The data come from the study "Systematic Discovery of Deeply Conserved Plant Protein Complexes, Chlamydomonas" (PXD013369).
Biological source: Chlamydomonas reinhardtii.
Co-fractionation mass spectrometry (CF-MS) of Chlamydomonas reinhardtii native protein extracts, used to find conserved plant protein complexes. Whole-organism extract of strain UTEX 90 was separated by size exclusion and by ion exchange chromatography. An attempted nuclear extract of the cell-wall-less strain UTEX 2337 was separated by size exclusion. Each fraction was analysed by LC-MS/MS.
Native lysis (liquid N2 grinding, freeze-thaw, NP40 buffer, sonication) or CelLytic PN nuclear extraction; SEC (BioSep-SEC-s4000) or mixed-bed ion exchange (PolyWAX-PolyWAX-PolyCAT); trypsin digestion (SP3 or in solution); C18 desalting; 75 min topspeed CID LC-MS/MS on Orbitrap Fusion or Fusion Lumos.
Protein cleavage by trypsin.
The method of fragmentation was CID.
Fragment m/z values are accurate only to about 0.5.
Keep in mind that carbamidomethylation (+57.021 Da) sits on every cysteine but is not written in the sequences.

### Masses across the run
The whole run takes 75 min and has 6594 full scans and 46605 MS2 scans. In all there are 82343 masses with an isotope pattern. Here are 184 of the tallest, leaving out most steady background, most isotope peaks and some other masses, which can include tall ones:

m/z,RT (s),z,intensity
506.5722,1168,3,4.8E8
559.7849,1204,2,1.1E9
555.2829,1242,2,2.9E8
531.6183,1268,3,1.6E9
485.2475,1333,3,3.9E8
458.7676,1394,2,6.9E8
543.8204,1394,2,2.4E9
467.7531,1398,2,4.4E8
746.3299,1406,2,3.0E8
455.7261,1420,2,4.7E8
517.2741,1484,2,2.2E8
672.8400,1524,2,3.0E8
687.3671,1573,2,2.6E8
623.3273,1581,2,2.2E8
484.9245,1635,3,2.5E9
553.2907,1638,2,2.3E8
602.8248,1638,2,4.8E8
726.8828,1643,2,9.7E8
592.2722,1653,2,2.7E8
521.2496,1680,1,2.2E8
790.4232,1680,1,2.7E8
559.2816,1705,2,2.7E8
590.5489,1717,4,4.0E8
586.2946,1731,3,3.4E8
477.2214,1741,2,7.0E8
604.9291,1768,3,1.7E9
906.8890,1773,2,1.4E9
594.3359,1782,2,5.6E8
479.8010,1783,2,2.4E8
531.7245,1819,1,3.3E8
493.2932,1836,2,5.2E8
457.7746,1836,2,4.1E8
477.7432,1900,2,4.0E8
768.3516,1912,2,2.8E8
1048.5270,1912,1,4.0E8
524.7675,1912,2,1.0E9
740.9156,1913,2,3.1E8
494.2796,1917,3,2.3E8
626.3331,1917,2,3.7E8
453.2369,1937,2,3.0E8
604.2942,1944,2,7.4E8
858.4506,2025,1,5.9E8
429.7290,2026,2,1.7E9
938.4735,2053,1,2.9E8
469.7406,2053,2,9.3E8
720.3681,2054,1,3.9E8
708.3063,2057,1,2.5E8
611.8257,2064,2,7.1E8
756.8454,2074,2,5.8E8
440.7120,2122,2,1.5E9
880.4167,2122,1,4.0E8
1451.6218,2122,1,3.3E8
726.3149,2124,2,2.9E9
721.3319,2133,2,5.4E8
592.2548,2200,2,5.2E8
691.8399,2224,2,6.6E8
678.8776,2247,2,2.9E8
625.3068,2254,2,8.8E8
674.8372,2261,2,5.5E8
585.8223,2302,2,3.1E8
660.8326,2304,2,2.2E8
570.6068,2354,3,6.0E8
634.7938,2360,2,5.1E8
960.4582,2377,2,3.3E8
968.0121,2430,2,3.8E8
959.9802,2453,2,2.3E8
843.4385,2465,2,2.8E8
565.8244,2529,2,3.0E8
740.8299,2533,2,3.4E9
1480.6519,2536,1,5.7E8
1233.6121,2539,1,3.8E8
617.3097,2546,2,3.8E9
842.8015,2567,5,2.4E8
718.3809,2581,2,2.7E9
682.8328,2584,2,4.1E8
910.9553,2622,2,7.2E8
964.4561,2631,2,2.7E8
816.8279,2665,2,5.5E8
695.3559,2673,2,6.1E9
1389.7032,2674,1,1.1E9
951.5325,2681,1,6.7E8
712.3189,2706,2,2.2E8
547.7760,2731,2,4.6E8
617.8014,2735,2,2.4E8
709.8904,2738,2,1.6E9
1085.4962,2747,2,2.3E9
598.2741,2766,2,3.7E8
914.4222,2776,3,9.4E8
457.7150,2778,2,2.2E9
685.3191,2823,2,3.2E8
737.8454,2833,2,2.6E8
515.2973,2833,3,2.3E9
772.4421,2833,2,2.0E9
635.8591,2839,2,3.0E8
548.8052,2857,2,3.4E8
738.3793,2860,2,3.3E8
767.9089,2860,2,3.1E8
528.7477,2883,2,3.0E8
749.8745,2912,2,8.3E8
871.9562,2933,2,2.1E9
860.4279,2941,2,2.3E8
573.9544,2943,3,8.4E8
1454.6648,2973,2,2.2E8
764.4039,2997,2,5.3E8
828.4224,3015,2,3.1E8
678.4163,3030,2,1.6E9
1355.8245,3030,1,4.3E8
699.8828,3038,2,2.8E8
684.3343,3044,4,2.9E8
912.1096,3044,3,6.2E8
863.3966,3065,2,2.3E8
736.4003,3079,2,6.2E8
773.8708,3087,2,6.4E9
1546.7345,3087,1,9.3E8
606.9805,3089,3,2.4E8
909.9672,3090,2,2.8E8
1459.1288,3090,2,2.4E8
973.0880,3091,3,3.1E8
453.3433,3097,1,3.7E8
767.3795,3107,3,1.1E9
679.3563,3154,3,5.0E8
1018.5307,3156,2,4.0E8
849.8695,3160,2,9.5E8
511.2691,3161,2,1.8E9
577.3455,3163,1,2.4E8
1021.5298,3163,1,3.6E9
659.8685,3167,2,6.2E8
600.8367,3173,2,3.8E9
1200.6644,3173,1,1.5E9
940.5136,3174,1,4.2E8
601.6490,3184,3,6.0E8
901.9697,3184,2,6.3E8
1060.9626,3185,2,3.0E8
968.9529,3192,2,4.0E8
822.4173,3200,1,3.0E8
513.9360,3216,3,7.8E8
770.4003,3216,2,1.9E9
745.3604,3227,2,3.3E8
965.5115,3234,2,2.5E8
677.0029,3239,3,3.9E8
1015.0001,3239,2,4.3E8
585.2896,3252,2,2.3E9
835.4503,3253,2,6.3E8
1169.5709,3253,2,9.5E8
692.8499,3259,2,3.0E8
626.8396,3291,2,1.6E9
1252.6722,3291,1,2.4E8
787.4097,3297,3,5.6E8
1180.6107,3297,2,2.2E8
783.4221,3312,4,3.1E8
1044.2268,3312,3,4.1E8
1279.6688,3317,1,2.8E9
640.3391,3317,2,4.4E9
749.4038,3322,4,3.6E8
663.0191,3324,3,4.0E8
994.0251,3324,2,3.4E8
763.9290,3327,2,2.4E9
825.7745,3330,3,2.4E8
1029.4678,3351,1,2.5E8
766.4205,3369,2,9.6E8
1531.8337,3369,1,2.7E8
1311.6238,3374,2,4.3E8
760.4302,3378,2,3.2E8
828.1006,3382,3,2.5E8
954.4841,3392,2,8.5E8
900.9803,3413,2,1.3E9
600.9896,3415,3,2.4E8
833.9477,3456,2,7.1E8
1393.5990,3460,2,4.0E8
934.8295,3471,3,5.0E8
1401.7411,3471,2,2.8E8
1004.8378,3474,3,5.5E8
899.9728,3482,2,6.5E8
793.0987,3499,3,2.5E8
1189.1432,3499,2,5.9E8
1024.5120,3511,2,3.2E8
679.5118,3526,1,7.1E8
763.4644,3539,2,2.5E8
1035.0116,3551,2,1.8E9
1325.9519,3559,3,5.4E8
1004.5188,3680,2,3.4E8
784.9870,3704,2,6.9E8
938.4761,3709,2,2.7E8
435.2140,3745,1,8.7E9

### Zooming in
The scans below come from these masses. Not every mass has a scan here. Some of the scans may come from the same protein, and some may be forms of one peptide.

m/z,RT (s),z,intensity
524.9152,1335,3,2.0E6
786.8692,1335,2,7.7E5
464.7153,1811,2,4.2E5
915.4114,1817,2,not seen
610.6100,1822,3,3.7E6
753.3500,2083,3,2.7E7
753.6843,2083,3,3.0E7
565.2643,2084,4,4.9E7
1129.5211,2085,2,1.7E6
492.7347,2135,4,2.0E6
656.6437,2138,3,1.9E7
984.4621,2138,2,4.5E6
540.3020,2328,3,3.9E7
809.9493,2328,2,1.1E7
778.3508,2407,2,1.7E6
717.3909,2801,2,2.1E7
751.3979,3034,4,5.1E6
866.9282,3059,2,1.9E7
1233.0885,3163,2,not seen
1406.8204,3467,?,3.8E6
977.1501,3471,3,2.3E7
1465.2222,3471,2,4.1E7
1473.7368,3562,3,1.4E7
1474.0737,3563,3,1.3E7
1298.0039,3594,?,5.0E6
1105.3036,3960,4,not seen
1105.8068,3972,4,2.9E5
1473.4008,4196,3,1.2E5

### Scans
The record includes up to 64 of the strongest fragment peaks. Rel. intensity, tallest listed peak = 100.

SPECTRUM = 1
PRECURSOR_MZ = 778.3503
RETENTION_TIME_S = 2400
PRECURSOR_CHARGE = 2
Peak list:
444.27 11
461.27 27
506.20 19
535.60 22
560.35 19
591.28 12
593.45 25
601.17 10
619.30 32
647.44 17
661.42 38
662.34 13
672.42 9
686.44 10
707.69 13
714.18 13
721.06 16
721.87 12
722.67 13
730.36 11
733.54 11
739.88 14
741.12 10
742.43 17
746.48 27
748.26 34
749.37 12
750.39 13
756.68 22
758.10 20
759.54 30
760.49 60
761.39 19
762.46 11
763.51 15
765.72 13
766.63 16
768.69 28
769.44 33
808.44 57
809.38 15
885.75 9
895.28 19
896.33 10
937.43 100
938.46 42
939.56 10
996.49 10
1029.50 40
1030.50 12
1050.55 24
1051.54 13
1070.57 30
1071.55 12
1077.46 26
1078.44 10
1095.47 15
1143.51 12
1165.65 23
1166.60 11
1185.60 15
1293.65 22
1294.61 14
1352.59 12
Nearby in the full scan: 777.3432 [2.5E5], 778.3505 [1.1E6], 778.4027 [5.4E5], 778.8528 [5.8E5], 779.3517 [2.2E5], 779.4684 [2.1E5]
Putative peptide: DM[+15.9949]QDIEFTVQEGK
Chance of being right: 99%
Source protein: pyruvate, phosphate dikinase (CHLRE_17g734548v5, A0A2K3CR97)
Annotated peaks:
- 461.27: y4
- 560.35: y5
- 661.42: y6
- 808.44: y7
- 937.43: y8
- 1050.55: y9
- 1165.65: y10
- 1293.65: y11
- 647.44: y11++
- 721.06: y12++
- 506.20: b4
- 619.30: b5
- 748.26: b6
- 895.28: b7
- 996.49: b8
- 1095.47: b9
- 1352.59: b11
- 444.27: y4-NH3
- 601.17: b5-H2O
- 730.36: b6-H2O
- 1077.46: b9-H2O
- 591.28: a5
- 769.44: prec-H2O++
- 662.34: y6 isotope
- 749.37: b6 isotope
- 809.38: y7 isotope
- 896.33: b7 isotope
- 938.46: y8 isotope
- 1051.54: y9 isotope
- 1166.60: y10 isotope
- 1294.61: y11 isotope

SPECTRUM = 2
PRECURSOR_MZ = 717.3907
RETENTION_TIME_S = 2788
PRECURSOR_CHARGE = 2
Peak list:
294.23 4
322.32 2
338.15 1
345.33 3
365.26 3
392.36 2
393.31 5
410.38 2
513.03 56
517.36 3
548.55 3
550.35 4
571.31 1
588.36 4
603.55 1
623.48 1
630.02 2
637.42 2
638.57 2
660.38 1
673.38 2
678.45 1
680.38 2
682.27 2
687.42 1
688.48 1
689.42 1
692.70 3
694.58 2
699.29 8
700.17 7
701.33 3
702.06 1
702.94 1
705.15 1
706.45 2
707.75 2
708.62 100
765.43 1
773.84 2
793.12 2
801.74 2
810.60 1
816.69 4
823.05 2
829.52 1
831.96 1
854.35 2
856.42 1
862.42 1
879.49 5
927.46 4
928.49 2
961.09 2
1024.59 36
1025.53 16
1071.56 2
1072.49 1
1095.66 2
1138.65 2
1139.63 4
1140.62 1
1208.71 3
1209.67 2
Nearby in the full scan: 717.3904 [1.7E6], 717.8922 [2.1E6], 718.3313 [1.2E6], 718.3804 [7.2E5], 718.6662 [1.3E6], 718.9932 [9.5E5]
Putative peptide: QPLAPPELAGDLGR
Chance of being right: 99%
Source protein: pyruvate, phosphate dikinase (CHLRE_17g734548v5, A0A2K3CR97)
Annotated peaks:
- 345.33: y3
- 517.36: y5
- 588.36: y6
- 927.46: y9
- 1024.59: y10
- 513.03: y10++
- 548.55: y11++
- 1208.71: y12
- 392.36: b4-H2O
- 393.31: b4-NH3
- 1071.56: b11-H2O
- 708.62: prec-H2O++
- 928.49: y9 isotope
- 1025.53: y10 isotope
- 1209.67: y12 isotope

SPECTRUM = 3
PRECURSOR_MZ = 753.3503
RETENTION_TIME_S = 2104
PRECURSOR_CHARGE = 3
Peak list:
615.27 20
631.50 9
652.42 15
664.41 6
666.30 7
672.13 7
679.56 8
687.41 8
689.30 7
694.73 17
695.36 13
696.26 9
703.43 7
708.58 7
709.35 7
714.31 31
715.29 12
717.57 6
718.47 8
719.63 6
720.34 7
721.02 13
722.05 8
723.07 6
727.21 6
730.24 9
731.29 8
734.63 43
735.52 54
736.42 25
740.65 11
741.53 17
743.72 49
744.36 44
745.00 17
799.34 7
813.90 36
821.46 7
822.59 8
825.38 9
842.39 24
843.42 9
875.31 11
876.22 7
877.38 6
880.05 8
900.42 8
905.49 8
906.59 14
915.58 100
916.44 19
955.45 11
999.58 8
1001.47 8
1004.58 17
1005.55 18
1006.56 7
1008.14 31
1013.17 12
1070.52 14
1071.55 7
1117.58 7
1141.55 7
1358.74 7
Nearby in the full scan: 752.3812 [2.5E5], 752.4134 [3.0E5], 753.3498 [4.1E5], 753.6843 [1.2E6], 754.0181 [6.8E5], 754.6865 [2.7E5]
Putative peptide: GWGKPCITGCADLQVDEHSK
Chance of being right: 99%
Source protein: pyruvate, phosphate dikinase (CHLRE_17g734548v5, A0A2K3CR97)
Annotated peaks:
- 615.27: y5
- 714.31: y6
- 842.39: y7
- 955.45: y8
- 1070.52: y9
- 1141.55: y10
- 1358.74: y12
- 730.24: y13++
- 915.58: y16++
- 1008.14: y18++
- 734.63: y19+++
- 799.34: b7
- 900.42: b8
- 1117.58: b10
- 652.42: b12++
- 822.59: b15++
- 880.05: b16++
- 1013.17: b18++
- 825.38: y7-NH3
- 906.59: y16-H2O++
- 715.29: y6 isotope
- 843.42: y7 isotope
- 1071.55: y9 isotope

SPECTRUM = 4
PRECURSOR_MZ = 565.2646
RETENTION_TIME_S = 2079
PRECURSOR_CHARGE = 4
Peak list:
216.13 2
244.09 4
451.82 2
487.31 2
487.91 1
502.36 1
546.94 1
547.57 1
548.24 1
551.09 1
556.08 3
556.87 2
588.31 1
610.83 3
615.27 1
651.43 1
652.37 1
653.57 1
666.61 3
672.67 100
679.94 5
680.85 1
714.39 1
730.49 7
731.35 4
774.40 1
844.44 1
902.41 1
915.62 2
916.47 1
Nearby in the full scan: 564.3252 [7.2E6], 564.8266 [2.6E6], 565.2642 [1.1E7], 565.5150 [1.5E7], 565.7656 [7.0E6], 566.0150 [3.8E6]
Putative peptide: GWGKPCITGCADLQVDEHSK
Chance of being right: 90%
Source protein: pyruvate, phosphate dikinase (CHLRE_17g734548v5, A0A2K3CR97)
Annotated peaks:
- 679.94: y12++
- 730.49: y13++
- 915.62: y16++
- 610.83: y16+++
- 672.67: y18+++
- 244.09: b2

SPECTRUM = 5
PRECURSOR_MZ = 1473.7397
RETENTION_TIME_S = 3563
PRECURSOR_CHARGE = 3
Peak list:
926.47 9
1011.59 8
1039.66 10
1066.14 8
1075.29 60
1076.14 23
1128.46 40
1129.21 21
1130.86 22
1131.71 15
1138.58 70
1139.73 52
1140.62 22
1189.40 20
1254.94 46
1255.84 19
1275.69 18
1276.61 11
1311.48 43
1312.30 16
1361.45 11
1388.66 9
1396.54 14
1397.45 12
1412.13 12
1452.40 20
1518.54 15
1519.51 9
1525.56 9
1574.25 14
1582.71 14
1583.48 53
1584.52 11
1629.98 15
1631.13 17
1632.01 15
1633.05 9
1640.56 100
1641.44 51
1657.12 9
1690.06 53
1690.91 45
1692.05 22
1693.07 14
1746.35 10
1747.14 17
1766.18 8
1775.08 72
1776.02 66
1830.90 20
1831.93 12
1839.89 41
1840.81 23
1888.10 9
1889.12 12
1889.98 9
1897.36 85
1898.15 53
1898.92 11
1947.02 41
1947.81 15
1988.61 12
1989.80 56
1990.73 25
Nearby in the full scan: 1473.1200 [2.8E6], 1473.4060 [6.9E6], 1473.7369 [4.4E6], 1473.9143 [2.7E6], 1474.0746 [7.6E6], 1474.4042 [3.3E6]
Putative peptide: IAVELVDEGLVDEDEAVLMVEPGHLDQLLHPQFANEAAYK at M+2
Chance of being right: 35%
Other contenders: IAVELVDEGLVDEDEAVLMVEPGHLDQ[+0.9840]LLHPQFANEAAYK at M+1 [25%]; IAVELVDEGLVDEDEAVLMVEPGHLDQLLHPQFAN[+0.9840]EAAYK at M+1 [20%]
Either deamidation, or the instrument picked a heavier isotope.
Source protein: pyruvate, phosphate dikinase (CHLRE_17g734548v5, A0A2K3CR97)
Annotated peaks, assuming the first:
- 1138.58: y10
- 1275.69: y11
- 1388.66: y12
- 1629.98: y14
- 1075.29: y19++
- 1189.40: y21++
- 1254.94: y22++
- 1311.48: y23++
- 1396.54: y25++
- 1518.54: y27++
- 1582.71: y28++
- 1690.06: y30++
- 1746.35: y31++
- 1775.08: y32++
- 1839.89: y33++
- 1897.36: y34++
- 926.47: b9
- 1039.66: b10
- 1066.14: y19-H2O++
- 1888.10: y34-H2O++
- 1011.59: a10
- 1640.56: b30++ or y29++
- 1276.61: y11 isotope

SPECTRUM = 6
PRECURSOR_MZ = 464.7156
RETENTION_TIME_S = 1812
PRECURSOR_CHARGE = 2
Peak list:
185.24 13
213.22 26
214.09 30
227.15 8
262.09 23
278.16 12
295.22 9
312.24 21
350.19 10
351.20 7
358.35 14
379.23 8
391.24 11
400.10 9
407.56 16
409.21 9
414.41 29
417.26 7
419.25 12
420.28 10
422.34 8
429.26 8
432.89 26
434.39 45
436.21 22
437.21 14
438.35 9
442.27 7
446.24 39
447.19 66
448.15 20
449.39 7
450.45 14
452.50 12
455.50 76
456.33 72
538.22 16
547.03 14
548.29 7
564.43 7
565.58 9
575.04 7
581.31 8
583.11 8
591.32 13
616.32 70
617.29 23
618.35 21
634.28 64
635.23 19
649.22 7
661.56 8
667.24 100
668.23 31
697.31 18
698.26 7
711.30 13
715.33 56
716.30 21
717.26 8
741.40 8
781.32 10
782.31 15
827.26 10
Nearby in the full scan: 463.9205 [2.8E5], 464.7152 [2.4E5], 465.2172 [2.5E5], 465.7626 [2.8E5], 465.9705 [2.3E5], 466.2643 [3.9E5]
Putative peptide: FM[+15.9949]SWVDK
Chance of being right: 99%
Source protein: pyruvate, phosphate dikinase (CHLRE_17g734548v5, A0A2K3CR97)
Annotated peaks:
- 262.09: y2
- 634.28: y5
- 781.32: y6
- 391.24: y6++
- 295.22: b2
- 667.24: b5
- 782.31: b6
- 649.22: b5-H2O
- 455.50: prec-H2O++
- 635.23: y5 isotope
- 668.23: b5 isotope

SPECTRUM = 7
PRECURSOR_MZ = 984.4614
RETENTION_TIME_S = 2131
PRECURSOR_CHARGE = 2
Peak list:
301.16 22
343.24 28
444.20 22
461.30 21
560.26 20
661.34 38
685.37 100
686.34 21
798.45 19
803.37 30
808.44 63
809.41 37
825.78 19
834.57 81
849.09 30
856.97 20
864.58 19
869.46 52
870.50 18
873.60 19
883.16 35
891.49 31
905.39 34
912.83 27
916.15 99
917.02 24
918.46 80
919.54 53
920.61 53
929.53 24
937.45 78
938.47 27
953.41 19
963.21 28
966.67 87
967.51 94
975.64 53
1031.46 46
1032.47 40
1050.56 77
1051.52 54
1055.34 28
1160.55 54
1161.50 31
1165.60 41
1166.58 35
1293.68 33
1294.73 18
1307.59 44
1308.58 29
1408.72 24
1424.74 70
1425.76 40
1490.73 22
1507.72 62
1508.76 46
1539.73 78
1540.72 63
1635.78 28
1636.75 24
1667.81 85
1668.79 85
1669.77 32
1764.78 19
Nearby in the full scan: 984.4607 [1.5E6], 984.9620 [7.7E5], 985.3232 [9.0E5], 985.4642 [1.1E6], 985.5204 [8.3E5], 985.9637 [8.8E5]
Relative to scan 1, the neutral mass is about 412.22 Da heavier. Recurring here: scan 1's y4, y5, y6, y7, y8, y9, y10 and y11. Moved by the same mass: that scan's b4 to 918.46 (b7 here), b5 to 1031.46 (b8 here), b6 to 1160.55 (b9 here), b7 to 1307.59 (b10 here), b8 to 1408.72 (b11 here).
Putative peptide: HYKDMQDIEFTVQEGK
Chance of being right: 99%
Source protein: pyruvate, phosphate dikinase (CHLRE_17g734548v5, A0A2K3CR97)
Annotated peaks:
- 461.30: y4
- 560.26: y5
- 661.34: y6
- 808.44: y7
- 937.45: y8
- 1050.56: y9
- 1165.60: y10
- 1293.68: y11
- 1424.74: y12
- 1539.73: y13
- 1667.81: y14
- 834.57: y14++
- 916.15: y15++
- 301.16: b2
- 803.37: b6
- 918.46: b7
- 1031.46: b8
- 1160.55: b9
- 1307.59: b10
- 1408.72: b11
- 1507.72: b12
- 1635.78: b13
- 1764.78: b14
- 883.16: b14++
- 444.20: y4-NH3
- 1490.73: b12-NH3
- 975.64: prec-H2O++
- 809.41: y7 isotope
- 919.54: b7 isotope
- 938.47: y8 isotope
- 1051.52: y9 isotope
- 1161.50: b9 isotope
- 1166.58: y10 isotope
- 1294.73: y11 isotope
- 1308.58: b10 isotope
- 1425.76: y12 isotope
- 1508.76: b12 isotope
- 1540.72: y13 isotope
- 1636.75: b13 isotope
- 1668.79: y14 isotope

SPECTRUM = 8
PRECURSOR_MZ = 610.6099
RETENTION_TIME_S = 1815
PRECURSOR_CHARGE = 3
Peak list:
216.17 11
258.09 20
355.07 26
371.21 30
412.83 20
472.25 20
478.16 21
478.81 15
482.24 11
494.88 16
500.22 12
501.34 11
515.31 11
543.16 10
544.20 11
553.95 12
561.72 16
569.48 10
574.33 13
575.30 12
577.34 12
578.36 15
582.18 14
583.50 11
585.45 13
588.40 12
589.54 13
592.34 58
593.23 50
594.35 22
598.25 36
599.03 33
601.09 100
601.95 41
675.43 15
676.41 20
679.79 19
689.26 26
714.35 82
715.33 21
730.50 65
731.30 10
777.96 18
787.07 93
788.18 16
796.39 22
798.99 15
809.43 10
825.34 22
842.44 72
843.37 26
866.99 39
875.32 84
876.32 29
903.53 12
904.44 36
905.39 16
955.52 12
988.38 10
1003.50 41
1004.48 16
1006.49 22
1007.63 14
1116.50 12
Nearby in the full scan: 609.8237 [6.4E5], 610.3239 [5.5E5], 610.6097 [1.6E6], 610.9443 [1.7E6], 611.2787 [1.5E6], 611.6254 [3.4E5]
Compared with scan 3, the neutral mass is about 428.22 Da lighter. The peaks in common include scan 3's y6, y7 and y8. Moved by the same mass, divided by the ion's charge: scan 3's b8 to 472.25 (b4 here), b10 to 689.26 (b6 here), b18++ to 798.99 (b14++ here).
Putative peptide: PCITGCADLQVDEHSK
Chance of being right: 99%
Source protein: pyruvate, phosphate dikinase (CHLRE_17g734548v5, A0A2K3CR97)
Annotated peaks:
- 500.22: y4
- 714.35: y6
- 842.44: y7
- 955.52: y8
- 478.16: y8++
- 679.79: y12++
- 787.07: y14++
- 866.99: y15++
- 258.09: b2
- 472.25: b4
- 689.26: b6
- 875.32: b8
- 988.38: b9
- 494.88: b9++
- 1116.50: b10
- 798.99: b14++
- 216.17: y2-H2O
- 482.24: y4-H2O
- 598.25: y5-NH3
- 825.34: y7-NH3
- 371.21: y3 or b3
- 730.50: y13++ or b13++
- 715.33: y6 isotope
- 843.37: y7 isotope
- 876.32: b8 isotope

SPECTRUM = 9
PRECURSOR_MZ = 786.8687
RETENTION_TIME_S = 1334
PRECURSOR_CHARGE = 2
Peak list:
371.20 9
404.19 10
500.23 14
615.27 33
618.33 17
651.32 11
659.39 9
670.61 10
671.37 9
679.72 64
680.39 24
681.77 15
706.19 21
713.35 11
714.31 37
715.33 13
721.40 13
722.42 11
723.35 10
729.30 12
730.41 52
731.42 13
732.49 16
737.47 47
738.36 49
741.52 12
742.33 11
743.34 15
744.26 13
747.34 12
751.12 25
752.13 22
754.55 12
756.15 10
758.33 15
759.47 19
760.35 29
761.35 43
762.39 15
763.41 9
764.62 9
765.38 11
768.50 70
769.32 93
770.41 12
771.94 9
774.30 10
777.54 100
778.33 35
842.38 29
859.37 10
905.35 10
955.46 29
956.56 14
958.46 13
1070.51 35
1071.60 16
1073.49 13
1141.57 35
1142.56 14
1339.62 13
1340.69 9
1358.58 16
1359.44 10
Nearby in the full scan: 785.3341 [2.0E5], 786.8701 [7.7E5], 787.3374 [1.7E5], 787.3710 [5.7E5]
Relative to scan 8, the neutral mass is about 257.09 Da lighter. The peaks in common include scan 8's y4, y6, y7, y8 and y12++. Shifted by that mass: scan 8's b8 to 618.33 (b6 here), b10 to 859.37 (b8 here).
Putative peptide: ITGCADLQVDEHSK
Chance of being right: 99%
Source protein: pyruvate, phosphate dikinase (CHLRE_17g734548v5, A0A2K3CR97)
Annotated peaks:
- 371.20: y3
- 500.23: y4
- 615.27: y5
- 714.31: y6
- 842.38: y7
- 955.46: y8
- 1070.51: y9
- 1141.57: y10
- 651.32: y11++
- 1358.58: y12
- 679.72: y12++
- 730.41: y13++
- 618.33: b6
- 859.37: b8
- 958.46: b9
- 1073.49: b10
- 1339.62: b12
- 713.35: b7-H2O
- 404.19: a4
- 777.54: prec-H2O++
- 715.33: y6 isotope
- 956.56: y8 isotope
- 1071.60: y9 isotope
- 1142.56: y10 isotope
- 1340.69: b12 isotope
- 1359.44: y12 isotope

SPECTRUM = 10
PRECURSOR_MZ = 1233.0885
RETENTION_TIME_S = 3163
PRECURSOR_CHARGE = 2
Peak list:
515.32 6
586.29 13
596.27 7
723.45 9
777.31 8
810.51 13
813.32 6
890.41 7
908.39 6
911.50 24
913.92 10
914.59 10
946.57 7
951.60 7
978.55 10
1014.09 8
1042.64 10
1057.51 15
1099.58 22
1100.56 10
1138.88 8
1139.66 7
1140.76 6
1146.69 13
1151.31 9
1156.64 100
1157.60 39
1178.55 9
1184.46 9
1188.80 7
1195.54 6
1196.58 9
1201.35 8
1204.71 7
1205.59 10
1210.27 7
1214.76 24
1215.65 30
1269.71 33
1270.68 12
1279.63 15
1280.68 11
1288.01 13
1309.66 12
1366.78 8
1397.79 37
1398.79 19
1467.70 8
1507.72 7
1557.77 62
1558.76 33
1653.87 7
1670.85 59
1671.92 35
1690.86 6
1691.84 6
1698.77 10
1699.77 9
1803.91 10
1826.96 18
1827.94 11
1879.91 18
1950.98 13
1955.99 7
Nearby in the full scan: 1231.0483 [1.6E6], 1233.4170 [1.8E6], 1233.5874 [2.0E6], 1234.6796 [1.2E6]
Putative peptide: GMYSAEGVLCQLGGMTSHAAVVAR
Chance of being right: 99%
Source protein: pyruvate, phosphate dikinase (CHLRE_17g734548v5, A0A2K3CR97)
Annotated peaks:
- 515.32: y5
- 586.29: y6
- 723.45: y7
- 810.51: y8
- 911.50: y9
- 1042.64: y10
- 1099.58: y11
- 1156.64: y12
- 1269.71: y13
- 1397.79: y14
- 1557.77: y15
- 1670.85: y16
- 1826.96: y18
- 913.92: y18++
- 1955.99: y19
- 978.55: y19++
- 1014.09: y20++
- 1057.51: y21++
- 1204.71: y23++
- 908.39: b9
- 1196.58: b11
- 1309.66: b12
- 1366.78: b13
- 1879.91: b18
- 1950.98: b19
- 1653.87: y16-NH3
- 1195.54: y23-H2O++
- 777.31: b8-H2O
- 890.41: b9-H2O
- 1178.55: b11-H2O
- 1100.56: y11 isotope
- 1157.60: y12 isotope
- 1270.68: y13 isotope
- 1398.79: y14 isotope
- 1558.76: y15 isotope
- 1671.92: y16 isotope
- 1827.94: y18 isotope

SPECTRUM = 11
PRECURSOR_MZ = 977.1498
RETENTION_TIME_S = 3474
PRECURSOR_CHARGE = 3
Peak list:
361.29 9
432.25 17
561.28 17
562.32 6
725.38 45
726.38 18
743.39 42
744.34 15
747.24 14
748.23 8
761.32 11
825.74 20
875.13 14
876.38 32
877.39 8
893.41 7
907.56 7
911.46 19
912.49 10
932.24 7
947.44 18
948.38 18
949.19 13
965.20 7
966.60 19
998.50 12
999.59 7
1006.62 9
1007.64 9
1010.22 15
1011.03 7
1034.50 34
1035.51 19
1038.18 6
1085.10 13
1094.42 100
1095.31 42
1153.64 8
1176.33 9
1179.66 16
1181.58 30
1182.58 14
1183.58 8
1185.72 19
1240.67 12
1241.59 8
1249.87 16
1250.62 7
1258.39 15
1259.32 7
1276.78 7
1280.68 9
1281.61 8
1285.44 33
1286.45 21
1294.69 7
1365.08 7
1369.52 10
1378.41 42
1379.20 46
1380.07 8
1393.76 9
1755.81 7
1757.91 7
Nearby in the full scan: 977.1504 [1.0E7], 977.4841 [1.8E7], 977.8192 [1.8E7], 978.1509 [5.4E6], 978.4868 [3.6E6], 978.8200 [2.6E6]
Putative peptide: SDVLGTGLPASPGAAVGQAVFSAEDAEAWR
Chance of being right: 99%
Source protein: pyruvate, phosphate dikinase (CHLRE_17g734548v5, A0A2K3CR97)
Annotated peaks:
- 361.29: y2
- 432.25: y3
- 561.28: y4
- 747.24: y6
- 876.38: y7
- 947.44: y8
- 1034.50: y9
- 1181.58: y10
- 1280.68: y11
- 966.60: y19++
- 1010.22: y20++
- 1094.42: y22++
- 1258.39: y26++
- 743.39: b8
- 911.46: b10
- 998.50: b11
- 1294.69: b15
- 1393.76: b16
- 825.74: b19++
- 875.13: b20++
- 1249.87: b27++
- 1285.44: b28++
- 1378.41: b29++
- 1085.10: y22-H2O++
- 725.38: b8-H2O
- 893.41: b10-H2O
- 1176.33: b26-H2O++
- 1240.67: b27-H2O++
- 562.32: y4 isotope
- 726.38: b8-H2O isotope
- 744.34: b8 isotope
- 748.23: y6 isotope
- 877.39: y7 isotope
- 912.49: b10 isotope
- 999.59: b11 isotope
- 1035.51: y9 isotope
- 1182.58: y10 isotope
- 1281.61: y11 isotope

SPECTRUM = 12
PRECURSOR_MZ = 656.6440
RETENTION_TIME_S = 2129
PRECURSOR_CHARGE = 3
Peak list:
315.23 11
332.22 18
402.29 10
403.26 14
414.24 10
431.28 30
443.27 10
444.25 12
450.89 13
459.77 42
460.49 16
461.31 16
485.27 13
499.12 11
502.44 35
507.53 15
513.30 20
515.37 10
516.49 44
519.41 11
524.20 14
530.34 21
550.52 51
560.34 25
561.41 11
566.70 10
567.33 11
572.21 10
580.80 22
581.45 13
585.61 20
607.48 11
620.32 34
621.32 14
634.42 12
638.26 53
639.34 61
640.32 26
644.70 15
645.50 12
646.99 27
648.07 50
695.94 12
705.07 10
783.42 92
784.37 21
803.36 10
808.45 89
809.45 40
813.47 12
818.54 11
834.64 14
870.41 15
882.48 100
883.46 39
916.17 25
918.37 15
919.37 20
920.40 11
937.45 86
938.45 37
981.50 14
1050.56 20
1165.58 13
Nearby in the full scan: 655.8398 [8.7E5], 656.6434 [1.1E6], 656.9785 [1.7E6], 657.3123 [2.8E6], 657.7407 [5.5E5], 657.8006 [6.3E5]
The same neutral mass as scan 7, in a different charge state and at about the same time. The peaks in common include that scan's b7, y5, y7, y8, y9, y10, y14++ and y15++.
Putative peptide: HYKDMQDIEFTVQEGK
Chance of being right: 99%
Source protein: pyruvate, phosphate dikinase (CHLRE_17g734548v5, A0A2K3CR97)
Annotated peaks:
- 560.34: y5
- 808.45: y7
- 937.45: y8
- 1050.56: y9
- 1165.58: y10
- 834.64: y14++
- 916.17: y15++
- 803.36: b6
- 402.29: b6++
- 918.37: b7
- 459.77: b7++
- 516.49: b8++
- 580.80: b9++
- 705.07: b11++
- 818.54: b13++
- 315.23: y3-H2O
- 443.27: y4-H2O
- 444.25: y4-NH3
- 695.94: b11-H2O++
- 561.41: y5 isotope
- 809.45: y7 isotope
- 938.45: y8 isotope

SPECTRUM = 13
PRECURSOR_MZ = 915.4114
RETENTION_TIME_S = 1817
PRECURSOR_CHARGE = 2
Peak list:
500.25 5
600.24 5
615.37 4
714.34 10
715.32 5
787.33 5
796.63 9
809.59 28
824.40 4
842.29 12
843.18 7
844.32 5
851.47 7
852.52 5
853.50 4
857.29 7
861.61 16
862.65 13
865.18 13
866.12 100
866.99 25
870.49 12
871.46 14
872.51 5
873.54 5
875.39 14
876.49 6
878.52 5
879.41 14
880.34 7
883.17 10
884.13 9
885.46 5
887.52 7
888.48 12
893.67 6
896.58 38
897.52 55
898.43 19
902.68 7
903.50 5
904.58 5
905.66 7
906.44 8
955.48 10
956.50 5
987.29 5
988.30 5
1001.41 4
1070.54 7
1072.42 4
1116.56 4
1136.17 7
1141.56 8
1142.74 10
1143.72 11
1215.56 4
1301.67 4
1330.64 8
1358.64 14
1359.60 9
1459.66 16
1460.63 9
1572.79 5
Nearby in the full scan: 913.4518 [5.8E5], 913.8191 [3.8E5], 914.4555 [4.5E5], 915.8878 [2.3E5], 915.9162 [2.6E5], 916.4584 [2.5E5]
The same neutral mass as scan 8, at another charge and at about the same time. Recurring here: scan 8's b8, b9, b10, y4, y6 and y8.
Putative peptide: PCITGCADLQVDEHSK
Chance of being right: 99%
Source protein: pyruvate, phosphate dikinase (CHLRE_17g734548v5, A0A2K3CR97)
Annotated peaks:
- 500.25: y4
- 615.37: y5
- 714.34: y6
- 955.48: y8
- 1070.54: y9
- 1141.56: y10
- 1301.67: y11
- 1358.64: y12
- 1572.79: y14
- 875.39: b8
- 988.30: b9
- 1116.56: b10
- 1215.56: b11
- 1330.64: b12
- 824.40: y7-H2O
- 857.29: b8-H2O
- 842.29: y7 or b15++
- 1459.66: y13 or b13
- 906.44: prec-H2O++
- 715.32: y6 isotope
- 876.49: b8 isotope
- 956.50: y8 isotope
- 1359.60: y12 isotope

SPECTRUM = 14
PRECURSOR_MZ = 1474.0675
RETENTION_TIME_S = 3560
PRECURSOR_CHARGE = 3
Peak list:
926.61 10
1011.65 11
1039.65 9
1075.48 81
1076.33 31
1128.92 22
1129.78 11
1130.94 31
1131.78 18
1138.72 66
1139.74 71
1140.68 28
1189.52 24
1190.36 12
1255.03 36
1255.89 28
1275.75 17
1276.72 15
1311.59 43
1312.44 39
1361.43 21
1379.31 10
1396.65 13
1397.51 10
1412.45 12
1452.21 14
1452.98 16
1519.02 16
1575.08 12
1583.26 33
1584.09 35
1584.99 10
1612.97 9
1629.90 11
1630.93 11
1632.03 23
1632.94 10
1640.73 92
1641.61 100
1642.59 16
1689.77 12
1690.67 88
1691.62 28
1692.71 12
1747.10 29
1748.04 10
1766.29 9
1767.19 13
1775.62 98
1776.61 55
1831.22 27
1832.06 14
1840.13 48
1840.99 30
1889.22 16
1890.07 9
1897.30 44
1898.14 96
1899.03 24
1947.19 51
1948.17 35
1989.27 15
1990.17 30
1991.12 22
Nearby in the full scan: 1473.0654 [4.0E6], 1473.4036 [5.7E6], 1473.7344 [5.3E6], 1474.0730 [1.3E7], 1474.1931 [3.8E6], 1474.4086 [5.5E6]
Putative peptide: IAVELVDEGLVDEDEAVLMVEPGHLDQLLHPQFAN[+0.9840]EAAYK at M+2
Chance of being right: 60%
Other contenders: IAVELVDEGLVDEDEAVLMVEPGHLDQLLHPQ[+0.9840]FANEAAYK at M+2 [15%]; IAVELVDEGLVDEDEAVLMVEPGHLDQ[+0.9840]LLHPQFANEAAYK at M+2 [15%]
Source protein: pyruvate, phosphate dikinase (CHLRE_17g734548v5, A0A2K3CR97)
Annotated peaks, assuming the first:
- 1075.48: y19++
- 1189.52: y21++
- 1255.03: y22++
- 1311.59: y23++
- 1361.43: y24++
- 1396.65: y25++
- 1519.02: y27++
- 1583.26: y28++
- 1690.67: y30++
- 1747.10: y31++
- 1775.62: y32++
- 1840.13: y33++
- 1897.30: y34++
- 1947.19: y35++
- 1379.31: y37+++
- 926.61: b9
- 1039.65: b10
- 1138.72: b11
- 1139.74: y10 or y20++
- 1640.73: y29++ or b30++

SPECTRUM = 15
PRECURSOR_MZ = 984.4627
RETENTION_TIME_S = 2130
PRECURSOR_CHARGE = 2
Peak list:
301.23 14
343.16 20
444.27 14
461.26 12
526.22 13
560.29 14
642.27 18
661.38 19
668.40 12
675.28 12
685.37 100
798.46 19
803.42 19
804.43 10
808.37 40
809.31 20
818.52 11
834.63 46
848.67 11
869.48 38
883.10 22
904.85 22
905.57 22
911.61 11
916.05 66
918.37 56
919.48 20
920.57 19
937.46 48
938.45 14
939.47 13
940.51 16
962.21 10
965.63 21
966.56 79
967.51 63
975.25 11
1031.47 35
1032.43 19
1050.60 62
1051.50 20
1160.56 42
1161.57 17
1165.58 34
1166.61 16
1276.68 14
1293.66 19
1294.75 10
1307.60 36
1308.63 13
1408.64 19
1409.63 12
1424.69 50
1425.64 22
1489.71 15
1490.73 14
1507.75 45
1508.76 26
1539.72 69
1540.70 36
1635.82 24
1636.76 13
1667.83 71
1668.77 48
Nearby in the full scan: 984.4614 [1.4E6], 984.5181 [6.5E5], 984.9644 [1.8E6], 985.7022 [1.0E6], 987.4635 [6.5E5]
The same neutral mass as scan 12, at another charge and at about the same time. Shared peaks include that scan's b13++, y5, y7, y8, y9, y10, y14++ and y15++.
Putative peptide: HYKDMQDIEFTVQEGK
Chance of being right: 99%
Source protein: pyruvate, phosphate dikinase (CHLRE_17g734548v5, A0A2K3CR97)
Annotated peaks:
- 461.26: y4
- 560.29: y5
- 661.38: y6
- 808.37: y7
- 937.46: y8
- 1050.60: y9
- 1165.58: y10
- 1293.66: y11
- 1424.69: y12
- 1539.72: y13
- 1667.83: y14
- 834.63: y14++
- 916.05: y15++
- 301.23: b2
- 675.28: b5
- 803.42: b6
- 918.37: b7
- 1031.47: b8
- 1160.56: b9
- 1307.60: b10
- 1408.64: b11
- 1507.75: b12
- 1635.82: b13
- 818.52: b13++
- 883.10: b14++
- 911.61: b15++
- 444.27: y4-NH3
- 1276.68: y11-NH3
- 526.22: b4-H2O
- 1489.71: b12-H2O
- 804.43: b6 isotope
- 809.31: y7 isotope
- 938.45: y8 isotope
- 1032.43: b8 isotope
- 1051.50: y9 isotope
- 1161.57: b9 isotope
- 1166.61: y10 isotope
- 1294.75: y11 isotope
- 1308.63: b10 isotope
- 1409.63: b11 isotope
- 1425.64: y12 isotope
- 1490.73: b12-H2O isotope
- 1508.76: b12 isotope
- 1540.70: y13 isotope
- 1636.76: b13 isotope
- 1668.77: y14 isotope

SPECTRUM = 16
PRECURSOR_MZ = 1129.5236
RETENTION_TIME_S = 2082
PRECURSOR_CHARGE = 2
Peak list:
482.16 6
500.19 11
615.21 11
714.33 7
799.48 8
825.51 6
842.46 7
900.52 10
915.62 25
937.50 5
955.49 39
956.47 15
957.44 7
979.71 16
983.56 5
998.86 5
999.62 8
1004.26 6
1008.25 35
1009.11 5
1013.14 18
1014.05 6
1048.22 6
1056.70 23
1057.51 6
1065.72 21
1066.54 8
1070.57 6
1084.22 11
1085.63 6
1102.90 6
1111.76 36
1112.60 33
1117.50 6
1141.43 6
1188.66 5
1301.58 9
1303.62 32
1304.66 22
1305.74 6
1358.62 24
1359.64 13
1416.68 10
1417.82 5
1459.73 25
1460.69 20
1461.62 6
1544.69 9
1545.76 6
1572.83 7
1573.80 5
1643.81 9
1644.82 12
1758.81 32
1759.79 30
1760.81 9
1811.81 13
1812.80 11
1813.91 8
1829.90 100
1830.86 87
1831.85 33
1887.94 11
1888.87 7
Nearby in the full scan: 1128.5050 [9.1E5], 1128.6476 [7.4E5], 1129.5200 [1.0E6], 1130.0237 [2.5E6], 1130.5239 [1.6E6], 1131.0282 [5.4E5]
The same neutral mass as scan 3, at another charge and at about the same time. The peaks in common include that scan's y6, y7, y8, y9, y10, y12, y16++ and y18++.
Putative peptide: GWGKPCITGCADLQVDEHSK
Chance of being right: 99%
Source protein: pyruvate, phosphate dikinase (CHLRE_17g734548v5, A0A2K3CR97)
Annotated peaks:
- 500.19: y4
- 615.21: y5
- 714.33: y6
- 842.46: y7
- 955.49: y8
- 1070.57: y9
- 1141.43: y10
- 1301.58: y11
- 1358.62: y12
- 1459.73: y13
- 1572.83: y14
- 1829.90: y16
- 915.62: y16++
- 979.71: y17++
- 1008.25: y18++
- 799.48: b7
- 900.52: b8
- 957.44: b9
- 1117.50: b10
- 1188.66: b11
- 1303.62: b12
- 1416.68: b13
- 1544.69: b14
- 1643.81: b15
- 1758.81: b16
- 1887.94: b17
- 1013.14: b18++
- 1056.70: b19++
- 482.16: y4-H2O
- 825.51: y7-NH3
- 937.50: y8-H2O
- 1811.81: y16-H2O
- 956.47: y8 isotope
- 1304.66: b12 isotope
- 1359.64: y12 isotope
- 1417.82: b13 isotope
- 1460.69: y13 isotope
- 1545.76: b14 isotope
- 1573.80: y14 isotope
- 1759.79: b16 isotope
- 1830.86: y16 isotope
- 1888.87: b17 isotope

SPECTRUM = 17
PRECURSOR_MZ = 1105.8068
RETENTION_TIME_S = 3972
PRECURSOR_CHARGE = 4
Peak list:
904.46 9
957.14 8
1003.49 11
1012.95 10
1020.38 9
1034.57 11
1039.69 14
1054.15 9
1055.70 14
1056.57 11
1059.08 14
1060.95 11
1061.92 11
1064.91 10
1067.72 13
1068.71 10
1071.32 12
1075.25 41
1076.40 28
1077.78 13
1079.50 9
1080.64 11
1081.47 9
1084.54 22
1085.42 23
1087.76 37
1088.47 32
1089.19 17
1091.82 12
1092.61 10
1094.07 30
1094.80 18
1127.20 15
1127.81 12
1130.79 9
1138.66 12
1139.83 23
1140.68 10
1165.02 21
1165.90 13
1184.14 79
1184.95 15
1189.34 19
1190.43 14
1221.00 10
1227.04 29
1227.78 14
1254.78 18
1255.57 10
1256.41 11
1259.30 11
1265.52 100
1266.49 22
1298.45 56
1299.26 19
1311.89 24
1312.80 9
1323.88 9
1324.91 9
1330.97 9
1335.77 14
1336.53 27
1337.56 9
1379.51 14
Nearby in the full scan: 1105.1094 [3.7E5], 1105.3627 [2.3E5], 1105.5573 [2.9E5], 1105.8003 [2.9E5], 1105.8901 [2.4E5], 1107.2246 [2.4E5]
Putative peptide: IAVELVDEGLVDEDEAVLMVEPGHLDQLLHPQFANEAAYK at M+3
Chance of being right: 70%
Source protein: pyruvate, phosphate dikinase (CHLRE_17g734548v5, A0A2K3CR97), if the peptide is right
Annotated peaks:
- 1075.25: y19++
- 1139.83: y20++
- 1189.34: y21++
- 1254.78: y22++
- 1298.45: y35+++
- 1039.69: b10
- 1094.07: y29+++ or b30+++
- 1138.66: b11 or y10

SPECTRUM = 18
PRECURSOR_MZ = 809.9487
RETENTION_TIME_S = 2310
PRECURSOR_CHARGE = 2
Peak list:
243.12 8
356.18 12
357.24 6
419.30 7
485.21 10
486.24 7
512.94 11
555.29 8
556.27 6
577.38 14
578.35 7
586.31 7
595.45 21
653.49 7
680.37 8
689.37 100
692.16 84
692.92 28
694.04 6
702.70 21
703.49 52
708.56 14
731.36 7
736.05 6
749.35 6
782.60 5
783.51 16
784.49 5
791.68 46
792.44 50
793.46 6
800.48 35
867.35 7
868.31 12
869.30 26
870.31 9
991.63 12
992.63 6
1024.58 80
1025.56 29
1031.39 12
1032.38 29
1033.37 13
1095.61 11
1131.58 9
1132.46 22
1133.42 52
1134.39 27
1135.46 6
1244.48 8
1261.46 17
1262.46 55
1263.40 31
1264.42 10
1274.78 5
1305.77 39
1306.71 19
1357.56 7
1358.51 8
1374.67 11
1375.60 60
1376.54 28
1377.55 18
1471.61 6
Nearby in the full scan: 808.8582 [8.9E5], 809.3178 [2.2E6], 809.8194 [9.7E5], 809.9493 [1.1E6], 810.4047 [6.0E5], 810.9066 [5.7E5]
Putative peptide: GKQPLAPPELAGDLGR
Chance of being right: 90%
Source protein: pyruvate, phosphate dikinase (CHLRE_17g734548v5, A0A2K3CR97)
Annotated peaks:
- 1024.58: y10
- 512.94: y10++
- 1095.61: y11
- 1305.77: y13
- 653.49: y13++
- 595.45: b6
- 692.16: b7
- 1031.39: b10
- 1274.78: b13
- 708.56: y14-H2O++
- 577.38: b6-H2O
- 800.48: prec-H2O++
- 1025.56: y10 isotope
- 1306.71: y13 isotope

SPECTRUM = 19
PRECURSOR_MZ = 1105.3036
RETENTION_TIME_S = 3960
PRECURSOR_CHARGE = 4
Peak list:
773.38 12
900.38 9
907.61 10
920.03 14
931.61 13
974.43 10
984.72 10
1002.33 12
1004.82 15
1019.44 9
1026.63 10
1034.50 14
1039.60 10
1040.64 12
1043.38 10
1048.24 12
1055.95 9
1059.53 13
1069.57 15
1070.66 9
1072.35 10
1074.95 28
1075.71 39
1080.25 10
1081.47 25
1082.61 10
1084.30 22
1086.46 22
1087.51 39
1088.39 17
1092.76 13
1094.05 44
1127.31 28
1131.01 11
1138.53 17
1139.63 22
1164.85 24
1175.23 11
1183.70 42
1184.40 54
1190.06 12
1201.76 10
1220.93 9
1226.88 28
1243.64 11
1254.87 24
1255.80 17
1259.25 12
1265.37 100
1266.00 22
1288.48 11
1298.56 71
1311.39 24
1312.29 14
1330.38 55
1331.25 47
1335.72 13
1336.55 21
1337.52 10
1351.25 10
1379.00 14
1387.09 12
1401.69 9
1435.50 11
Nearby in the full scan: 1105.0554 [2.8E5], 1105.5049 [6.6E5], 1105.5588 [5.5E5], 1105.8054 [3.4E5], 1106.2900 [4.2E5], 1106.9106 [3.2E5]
Putative peptide: IAVELVDEGLVDEDEAVLMVEPGHLDQLLHPQFANEAAYK at M+1
Chance of being right: 95%
Source protein: pyruvate, phosphate dikinase (CHLRE_17g734548v5, A0A2K3CR97)
Annotated peaks:
- 1139.63: y20++
- 1254.87: y22++
- 1311.39: y23++
- 1265.37: y34+++
- 1039.60: b10
- 1094.05: y29+++ or b30+++
- 1138.53: y10 or b11
- 1183.70: b22++ or y32+++

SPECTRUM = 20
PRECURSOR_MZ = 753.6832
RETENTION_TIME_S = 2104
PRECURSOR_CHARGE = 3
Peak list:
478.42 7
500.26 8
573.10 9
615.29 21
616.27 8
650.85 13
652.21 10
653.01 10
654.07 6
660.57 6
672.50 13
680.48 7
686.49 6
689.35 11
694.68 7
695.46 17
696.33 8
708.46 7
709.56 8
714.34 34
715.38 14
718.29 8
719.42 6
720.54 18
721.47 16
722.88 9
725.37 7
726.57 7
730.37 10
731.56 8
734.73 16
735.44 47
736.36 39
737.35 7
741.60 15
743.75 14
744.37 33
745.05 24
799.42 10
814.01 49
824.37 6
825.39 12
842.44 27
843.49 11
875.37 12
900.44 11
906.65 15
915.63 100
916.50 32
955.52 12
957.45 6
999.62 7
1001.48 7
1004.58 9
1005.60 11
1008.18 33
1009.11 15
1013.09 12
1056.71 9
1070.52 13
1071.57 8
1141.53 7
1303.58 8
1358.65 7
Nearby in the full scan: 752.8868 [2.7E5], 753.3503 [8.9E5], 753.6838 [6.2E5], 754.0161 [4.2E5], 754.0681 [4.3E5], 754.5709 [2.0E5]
Putative peptide: GWGKPCITGCADLQVDEHSK at M+1
Chance of being right: 99%
Source protein: pyruvate, phosphate dikinase (CHLRE_17g734548v5, A0A2K3CR97)
Annotated peaks:
- 500.26: y4
- 615.29: y5
- 714.34: y6
- 842.44: y7
- 955.52: y8
- 478.42: y8++
- 1070.52: y9
- 1141.53: y10
- 1358.65: y12
- 730.37: y13++
- 915.63: y16++
- 1008.18: y18++
- 672.50: y18+++
- 686.49: b6
- 799.42: b7
- 900.44: b8
- 957.45: b9
- 1303.58: b12
- 652.21: b12++
- 1013.09: b18++
- 1056.71: b19++
- 824.37: y7-H2O
- 825.39: y7-NH3
- 616.27: y5 isotope
- 715.38: y6 isotope
- 843.49: y7 isotope
- 1071.57: y9 isotope

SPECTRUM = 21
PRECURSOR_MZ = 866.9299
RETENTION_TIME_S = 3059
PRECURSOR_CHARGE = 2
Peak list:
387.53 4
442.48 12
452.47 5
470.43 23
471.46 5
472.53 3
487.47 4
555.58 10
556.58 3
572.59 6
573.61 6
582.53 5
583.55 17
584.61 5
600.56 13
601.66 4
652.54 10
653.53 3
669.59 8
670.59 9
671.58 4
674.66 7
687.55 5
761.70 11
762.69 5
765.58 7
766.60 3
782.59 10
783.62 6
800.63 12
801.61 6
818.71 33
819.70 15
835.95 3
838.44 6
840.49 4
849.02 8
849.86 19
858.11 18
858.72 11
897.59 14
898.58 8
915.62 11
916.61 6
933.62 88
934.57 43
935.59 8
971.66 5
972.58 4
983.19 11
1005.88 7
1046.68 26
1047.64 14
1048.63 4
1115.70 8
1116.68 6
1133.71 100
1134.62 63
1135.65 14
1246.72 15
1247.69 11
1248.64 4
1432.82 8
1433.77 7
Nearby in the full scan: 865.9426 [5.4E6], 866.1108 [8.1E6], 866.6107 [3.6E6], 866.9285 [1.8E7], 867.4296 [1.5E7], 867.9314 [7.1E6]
Putative peptide: QGDWISLN[+0.9840]GSTGEIVR
Chance of being right: 98%
Source protein: pyruvate, phosphate dikinase (CHLRE_17g734548v5, A0A2K3CR97)
Annotated peaks:
- 387.53: y3
- 573.61: y5
- 674.66: y6
- 761.70: y7
- 818.71: y8
- 933.62: y9
- 1046.68: y10
- 1133.71: y11
- 1246.72: y12
- 1432.82: y13
- 487.47: b4
- 600.56: b5
- 687.55: b6
- 800.63: b7
- 915.62: b8
- 555.58: y5-H2O
- 1115.70: y11-H2O
- 470.43: b4-NH3
- 582.53: b5-H2O
- 583.55: b5-NH3
- 669.59: b6-H2O
- 670.59: b6-NH3
- 782.59: b7-H2O
- 897.59: b8-H2O
- 572.59: a5
- 858.11: prec-H2O++
- 471.46: b4-NH3 isotope
- 584.61: b5-NH3 isotope
- 601.66: b5 isotope
- 671.58: b6-NH3 isotope
- 762.69: y7 isotope
- 819.70: y8 isotope
- 934.57: y9 isotope
- 1047.64: y10 isotope
- 1134.62: y11 isotope
- 1247.69: y12 isotope
- 1433.77: y13 isotope

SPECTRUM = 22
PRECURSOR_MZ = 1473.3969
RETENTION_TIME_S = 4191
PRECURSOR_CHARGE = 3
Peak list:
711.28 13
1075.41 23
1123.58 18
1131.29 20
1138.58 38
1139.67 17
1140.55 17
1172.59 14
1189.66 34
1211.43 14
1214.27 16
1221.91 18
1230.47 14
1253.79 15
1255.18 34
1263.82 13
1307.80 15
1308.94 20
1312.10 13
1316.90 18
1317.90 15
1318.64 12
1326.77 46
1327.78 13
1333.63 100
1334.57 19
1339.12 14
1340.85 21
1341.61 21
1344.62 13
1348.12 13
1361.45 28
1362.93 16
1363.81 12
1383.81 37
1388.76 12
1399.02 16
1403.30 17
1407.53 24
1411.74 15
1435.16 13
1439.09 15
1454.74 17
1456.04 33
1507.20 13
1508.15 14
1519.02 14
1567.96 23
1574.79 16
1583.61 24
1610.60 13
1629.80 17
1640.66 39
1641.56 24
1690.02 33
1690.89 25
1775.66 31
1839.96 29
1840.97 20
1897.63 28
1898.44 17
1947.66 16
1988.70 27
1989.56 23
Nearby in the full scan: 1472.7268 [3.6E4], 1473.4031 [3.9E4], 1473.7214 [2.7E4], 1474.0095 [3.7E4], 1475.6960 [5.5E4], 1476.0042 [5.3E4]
Putative peptide: IAVELVDEGLVDEDEAVLMVEPGHLDQ[+0.9840]LLHPQFANEAAYK
Chance of being right: 40%
Other contenders: IAVELVDEGLVDEDEAVLMVEPGHLDQLLHPQFAN[+0.9840]EAAYK [10%]; IAVELVDEGLVDEDEAVLMVEPGHLDQLLHPQ[+0.9840]FANEAAYK [5%]
The peaks do not settle the modification site.
Source protein: pyruvate, phosphate dikinase (CHLRE_17g734548v5, A0A2K3CR97), if the peptide is right
Annotated peaks, assuming the first:
- 1138.58: y10
- 1388.76: y12
- 1140.55: y20++
- 1189.66: y21++
- 1255.18: y22++
- 1312.10: y23++
- 1361.45: y24++
- 1519.02: y27++
- 1583.61: y28++
- 1775.66: y32++
- 1839.96: y33++
- 1897.63: y34++
- 1253.79: b12
- 1640.66: y29++ or b30++
- 1139.67: y10 isotope

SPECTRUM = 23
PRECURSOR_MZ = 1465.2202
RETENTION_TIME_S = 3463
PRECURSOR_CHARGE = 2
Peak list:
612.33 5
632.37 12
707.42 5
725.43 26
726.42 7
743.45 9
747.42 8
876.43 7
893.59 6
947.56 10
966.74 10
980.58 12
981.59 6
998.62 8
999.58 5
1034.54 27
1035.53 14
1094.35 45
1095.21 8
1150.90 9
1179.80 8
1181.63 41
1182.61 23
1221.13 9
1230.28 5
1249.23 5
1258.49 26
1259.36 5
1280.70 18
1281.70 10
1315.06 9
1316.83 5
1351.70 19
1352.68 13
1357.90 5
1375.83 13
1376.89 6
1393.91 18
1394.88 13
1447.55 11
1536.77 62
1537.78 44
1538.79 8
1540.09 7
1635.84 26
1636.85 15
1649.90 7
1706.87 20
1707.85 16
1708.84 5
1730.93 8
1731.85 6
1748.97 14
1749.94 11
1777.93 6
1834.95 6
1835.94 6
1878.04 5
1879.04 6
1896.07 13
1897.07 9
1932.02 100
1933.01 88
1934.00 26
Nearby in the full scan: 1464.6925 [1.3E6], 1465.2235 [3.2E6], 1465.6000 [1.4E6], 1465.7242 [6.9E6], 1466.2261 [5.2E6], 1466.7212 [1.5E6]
The same neutral mass as scan 11, at another charge and at about the same time. Recurring here: scan 11's y7, y8, y9, y10, y11, y19++, y22++ and y26++.
Putative peptide: SDVLGTGLPASPGAAVGQAVFSAEDAEAWR
Chance of being right: 99%
Source protein: pyruvate, phosphate dikinase (CHLRE_17g734548v5, A0A2K3CR97)
Annotated peaks:
- 632.37: y5
- 747.42: y6
- 876.43: y7
- 947.56: y8
- 1034.54: y9
- 1181.63: y10
- 1280.70: y11
- 1351.70: y12
- 1536.77: y14
- 1635.84: y15
- 1706.87: y16
- 1777.93: y17
- 1834.95: y18
- 1932.02: y19
- 966.74: y19++
- 1094.35: y22++
- 1150.90: y23++
- 1258.49: y26++
- 1315.06: y27++
- 743.45: b8
- 998.62: b11
- 1393.91: b16
- 1649.90: b19
- 1748.97: b20
- 1896.07: b21
- 1249.23: y26-H2O++
- 612.33: b7-H2O
- 725.43: b8-H2O
- 893.59: b10-H2O
- 980.58: b11-H2O
- 1375.83: b16-H2O
- 1730.93: b20-H2O
- 1878.04: b21-H2O
- 999.58: b11 isotope
- 1035.53: y9 isotope
- 1182.61: y10 isotope
- 1281.70: y11 isotope
- 1352.68: y12 isotope
- 1376.89: b16-H2O isotope
- 1394.88: b16 isotope
- 1537.78: y14 isotope
- 1636.85: y15 isotope
- 1707.85: y16 isotope
- 1731.85: b20-H2O isotope
- 1749.94: b20 isotope
- 1835.94: y18 isotope
- 1897.07: b21 isotope
- 1933.01: y19 isotope

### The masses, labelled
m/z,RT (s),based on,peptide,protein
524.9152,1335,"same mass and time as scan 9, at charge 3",ITGCADLQVDEHSK,"pyruvate, phosphate dikinase (A0A2K3CR97)"
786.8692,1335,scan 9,ITGCADLQVDEHSK,"pyruvate, phosphate dikinase (A0A2K3CR97)"
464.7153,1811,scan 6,FM[+15.9949]SWVDK,"pyruvate, phosphate dikinase (A0A2K3CR97)"
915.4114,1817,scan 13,PCITGCADLQVDEHSK,"pyruvate, phosphate dikinase (A0A2K3CR97)"
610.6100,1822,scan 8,PCITGCADLQVDEHSK,"pyruvate, phosphate dikinase (A0A2K3CR97)"
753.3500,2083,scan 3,GWGKPCITGCADLQVDEHSK,"pyruvate, phosphate dikinase (A0A2K3CR97)"
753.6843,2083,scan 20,GWGKPCITGCADLQVDEHSK at M+1,"pyruvate, phosphate dikinase (A0A2K3CR97)"
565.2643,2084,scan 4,GWGKPCITGCADLQVDEHSK,"pyruvate, phosphate dikinase (A0A2K3CR97)"
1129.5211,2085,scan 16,GWGKPCITGCADLQVDEHSK,"pyruvate, phosphate dikinase (A0A2K3CR97)"
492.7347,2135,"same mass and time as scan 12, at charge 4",HYKDMQDIEFTVQEGK,"pyruvate, phosphate dikinase (A0A2K3CR97)"
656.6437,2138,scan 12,HYKDMQDIEFTVQEGK,"pyruvate, phosphate dikinase (A0A2K3CR97)"
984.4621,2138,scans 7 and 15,HYKDMQDIEFTVQEGK,"pyruvate, phosphate dikinase (A0A2K3CR97)"
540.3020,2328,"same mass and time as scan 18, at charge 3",GKQPLAPPELAGDLGR,"pyruvate, phosphate dikinase (A0A2K3CR97)"
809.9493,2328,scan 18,GKQPLAPPELAGDLGR,"pyruvate, phosphate dikinase (A0A2K3CR97)"
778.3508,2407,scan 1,DM[+15.9949]QDIEFTVQEGK,"pyruvate, phosphate dikinase (A0A2K3CR97)"
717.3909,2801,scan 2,QPLAPPELAGDLGR,"pyruvate, phosphate dikinase (A0A2K3CR97)"
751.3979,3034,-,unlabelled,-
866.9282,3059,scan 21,QGDWISLN[+0.9840]GSTGEIVR,"pyruvate, phosphate dikinase (A0A2K3CR97)"
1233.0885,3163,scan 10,GMYSAEGVLCQLGGMTSHAAVVAR,"pyruvate, phosphate dikinase (A0A2K3CR97)"
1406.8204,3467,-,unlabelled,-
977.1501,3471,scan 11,SDVLGTGLPASPGAAVGQAVFSAEDAEAWR,"pyruvate, phosphate dikinase (A0A2K3CR97)"
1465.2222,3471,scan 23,SDVLGTGLPASPGAAVGQAVFSAEDAEAWR,"pyruvate, phosphate dikinase (A0A2K3CR97)"
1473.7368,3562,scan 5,IAVELVDEGLVDEDEAVLMVEPGHLDQLLHPQFANEAAYK at M+2 (uncertain),"pyruvate, phosphate dikinase (A0A2K3CR97)"
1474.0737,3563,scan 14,IAVELVDEGLVDEDEAVLMVEPGHLDQLLHPQFAN[+0.9840]EAAYK at M+2 (uncertain),"pyruvate, phosphate dikinase (A0A2K3CR97)"
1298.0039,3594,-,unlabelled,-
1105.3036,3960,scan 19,IAVELVDEGLVDEDEAVLMVEPGHLDQLLHPQFANEAAYK at M+1,"pyruvate, phosphate dikinase (A0A2K3CR97)"
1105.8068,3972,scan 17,IAVELVDEGLVDEDEAVLMVEPGHLDQLLHPQFANEAAYK at M+3 (uncertain),"pyruvate, phosphate dikinase (A0A2K3CR97), if the peptide is right"
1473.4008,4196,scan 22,IAVELVDEGLVDEDEAVLMVEPGHLDQ[+0.9840]LLHPQFANEAAYK (only a guess),"pyruvate, phosphate dikinase (A0A2K3CR97), if the peptide is right"

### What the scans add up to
- Scans 1, 2, 3, 4, 5, 6, 7, 8, 9, 10, 11, 12, 13, 14, 15, 16, 18, 19, 20, 21 and 23: 12 peptides of pyruvate, phosphate dikinase (CHLRE_17g734548v5, A0A2K3CR97). These scans cover residues 397-412, 431-500, 520-563 and 574-612 of its 967 residues. Scans 17 and 22 may belong here too.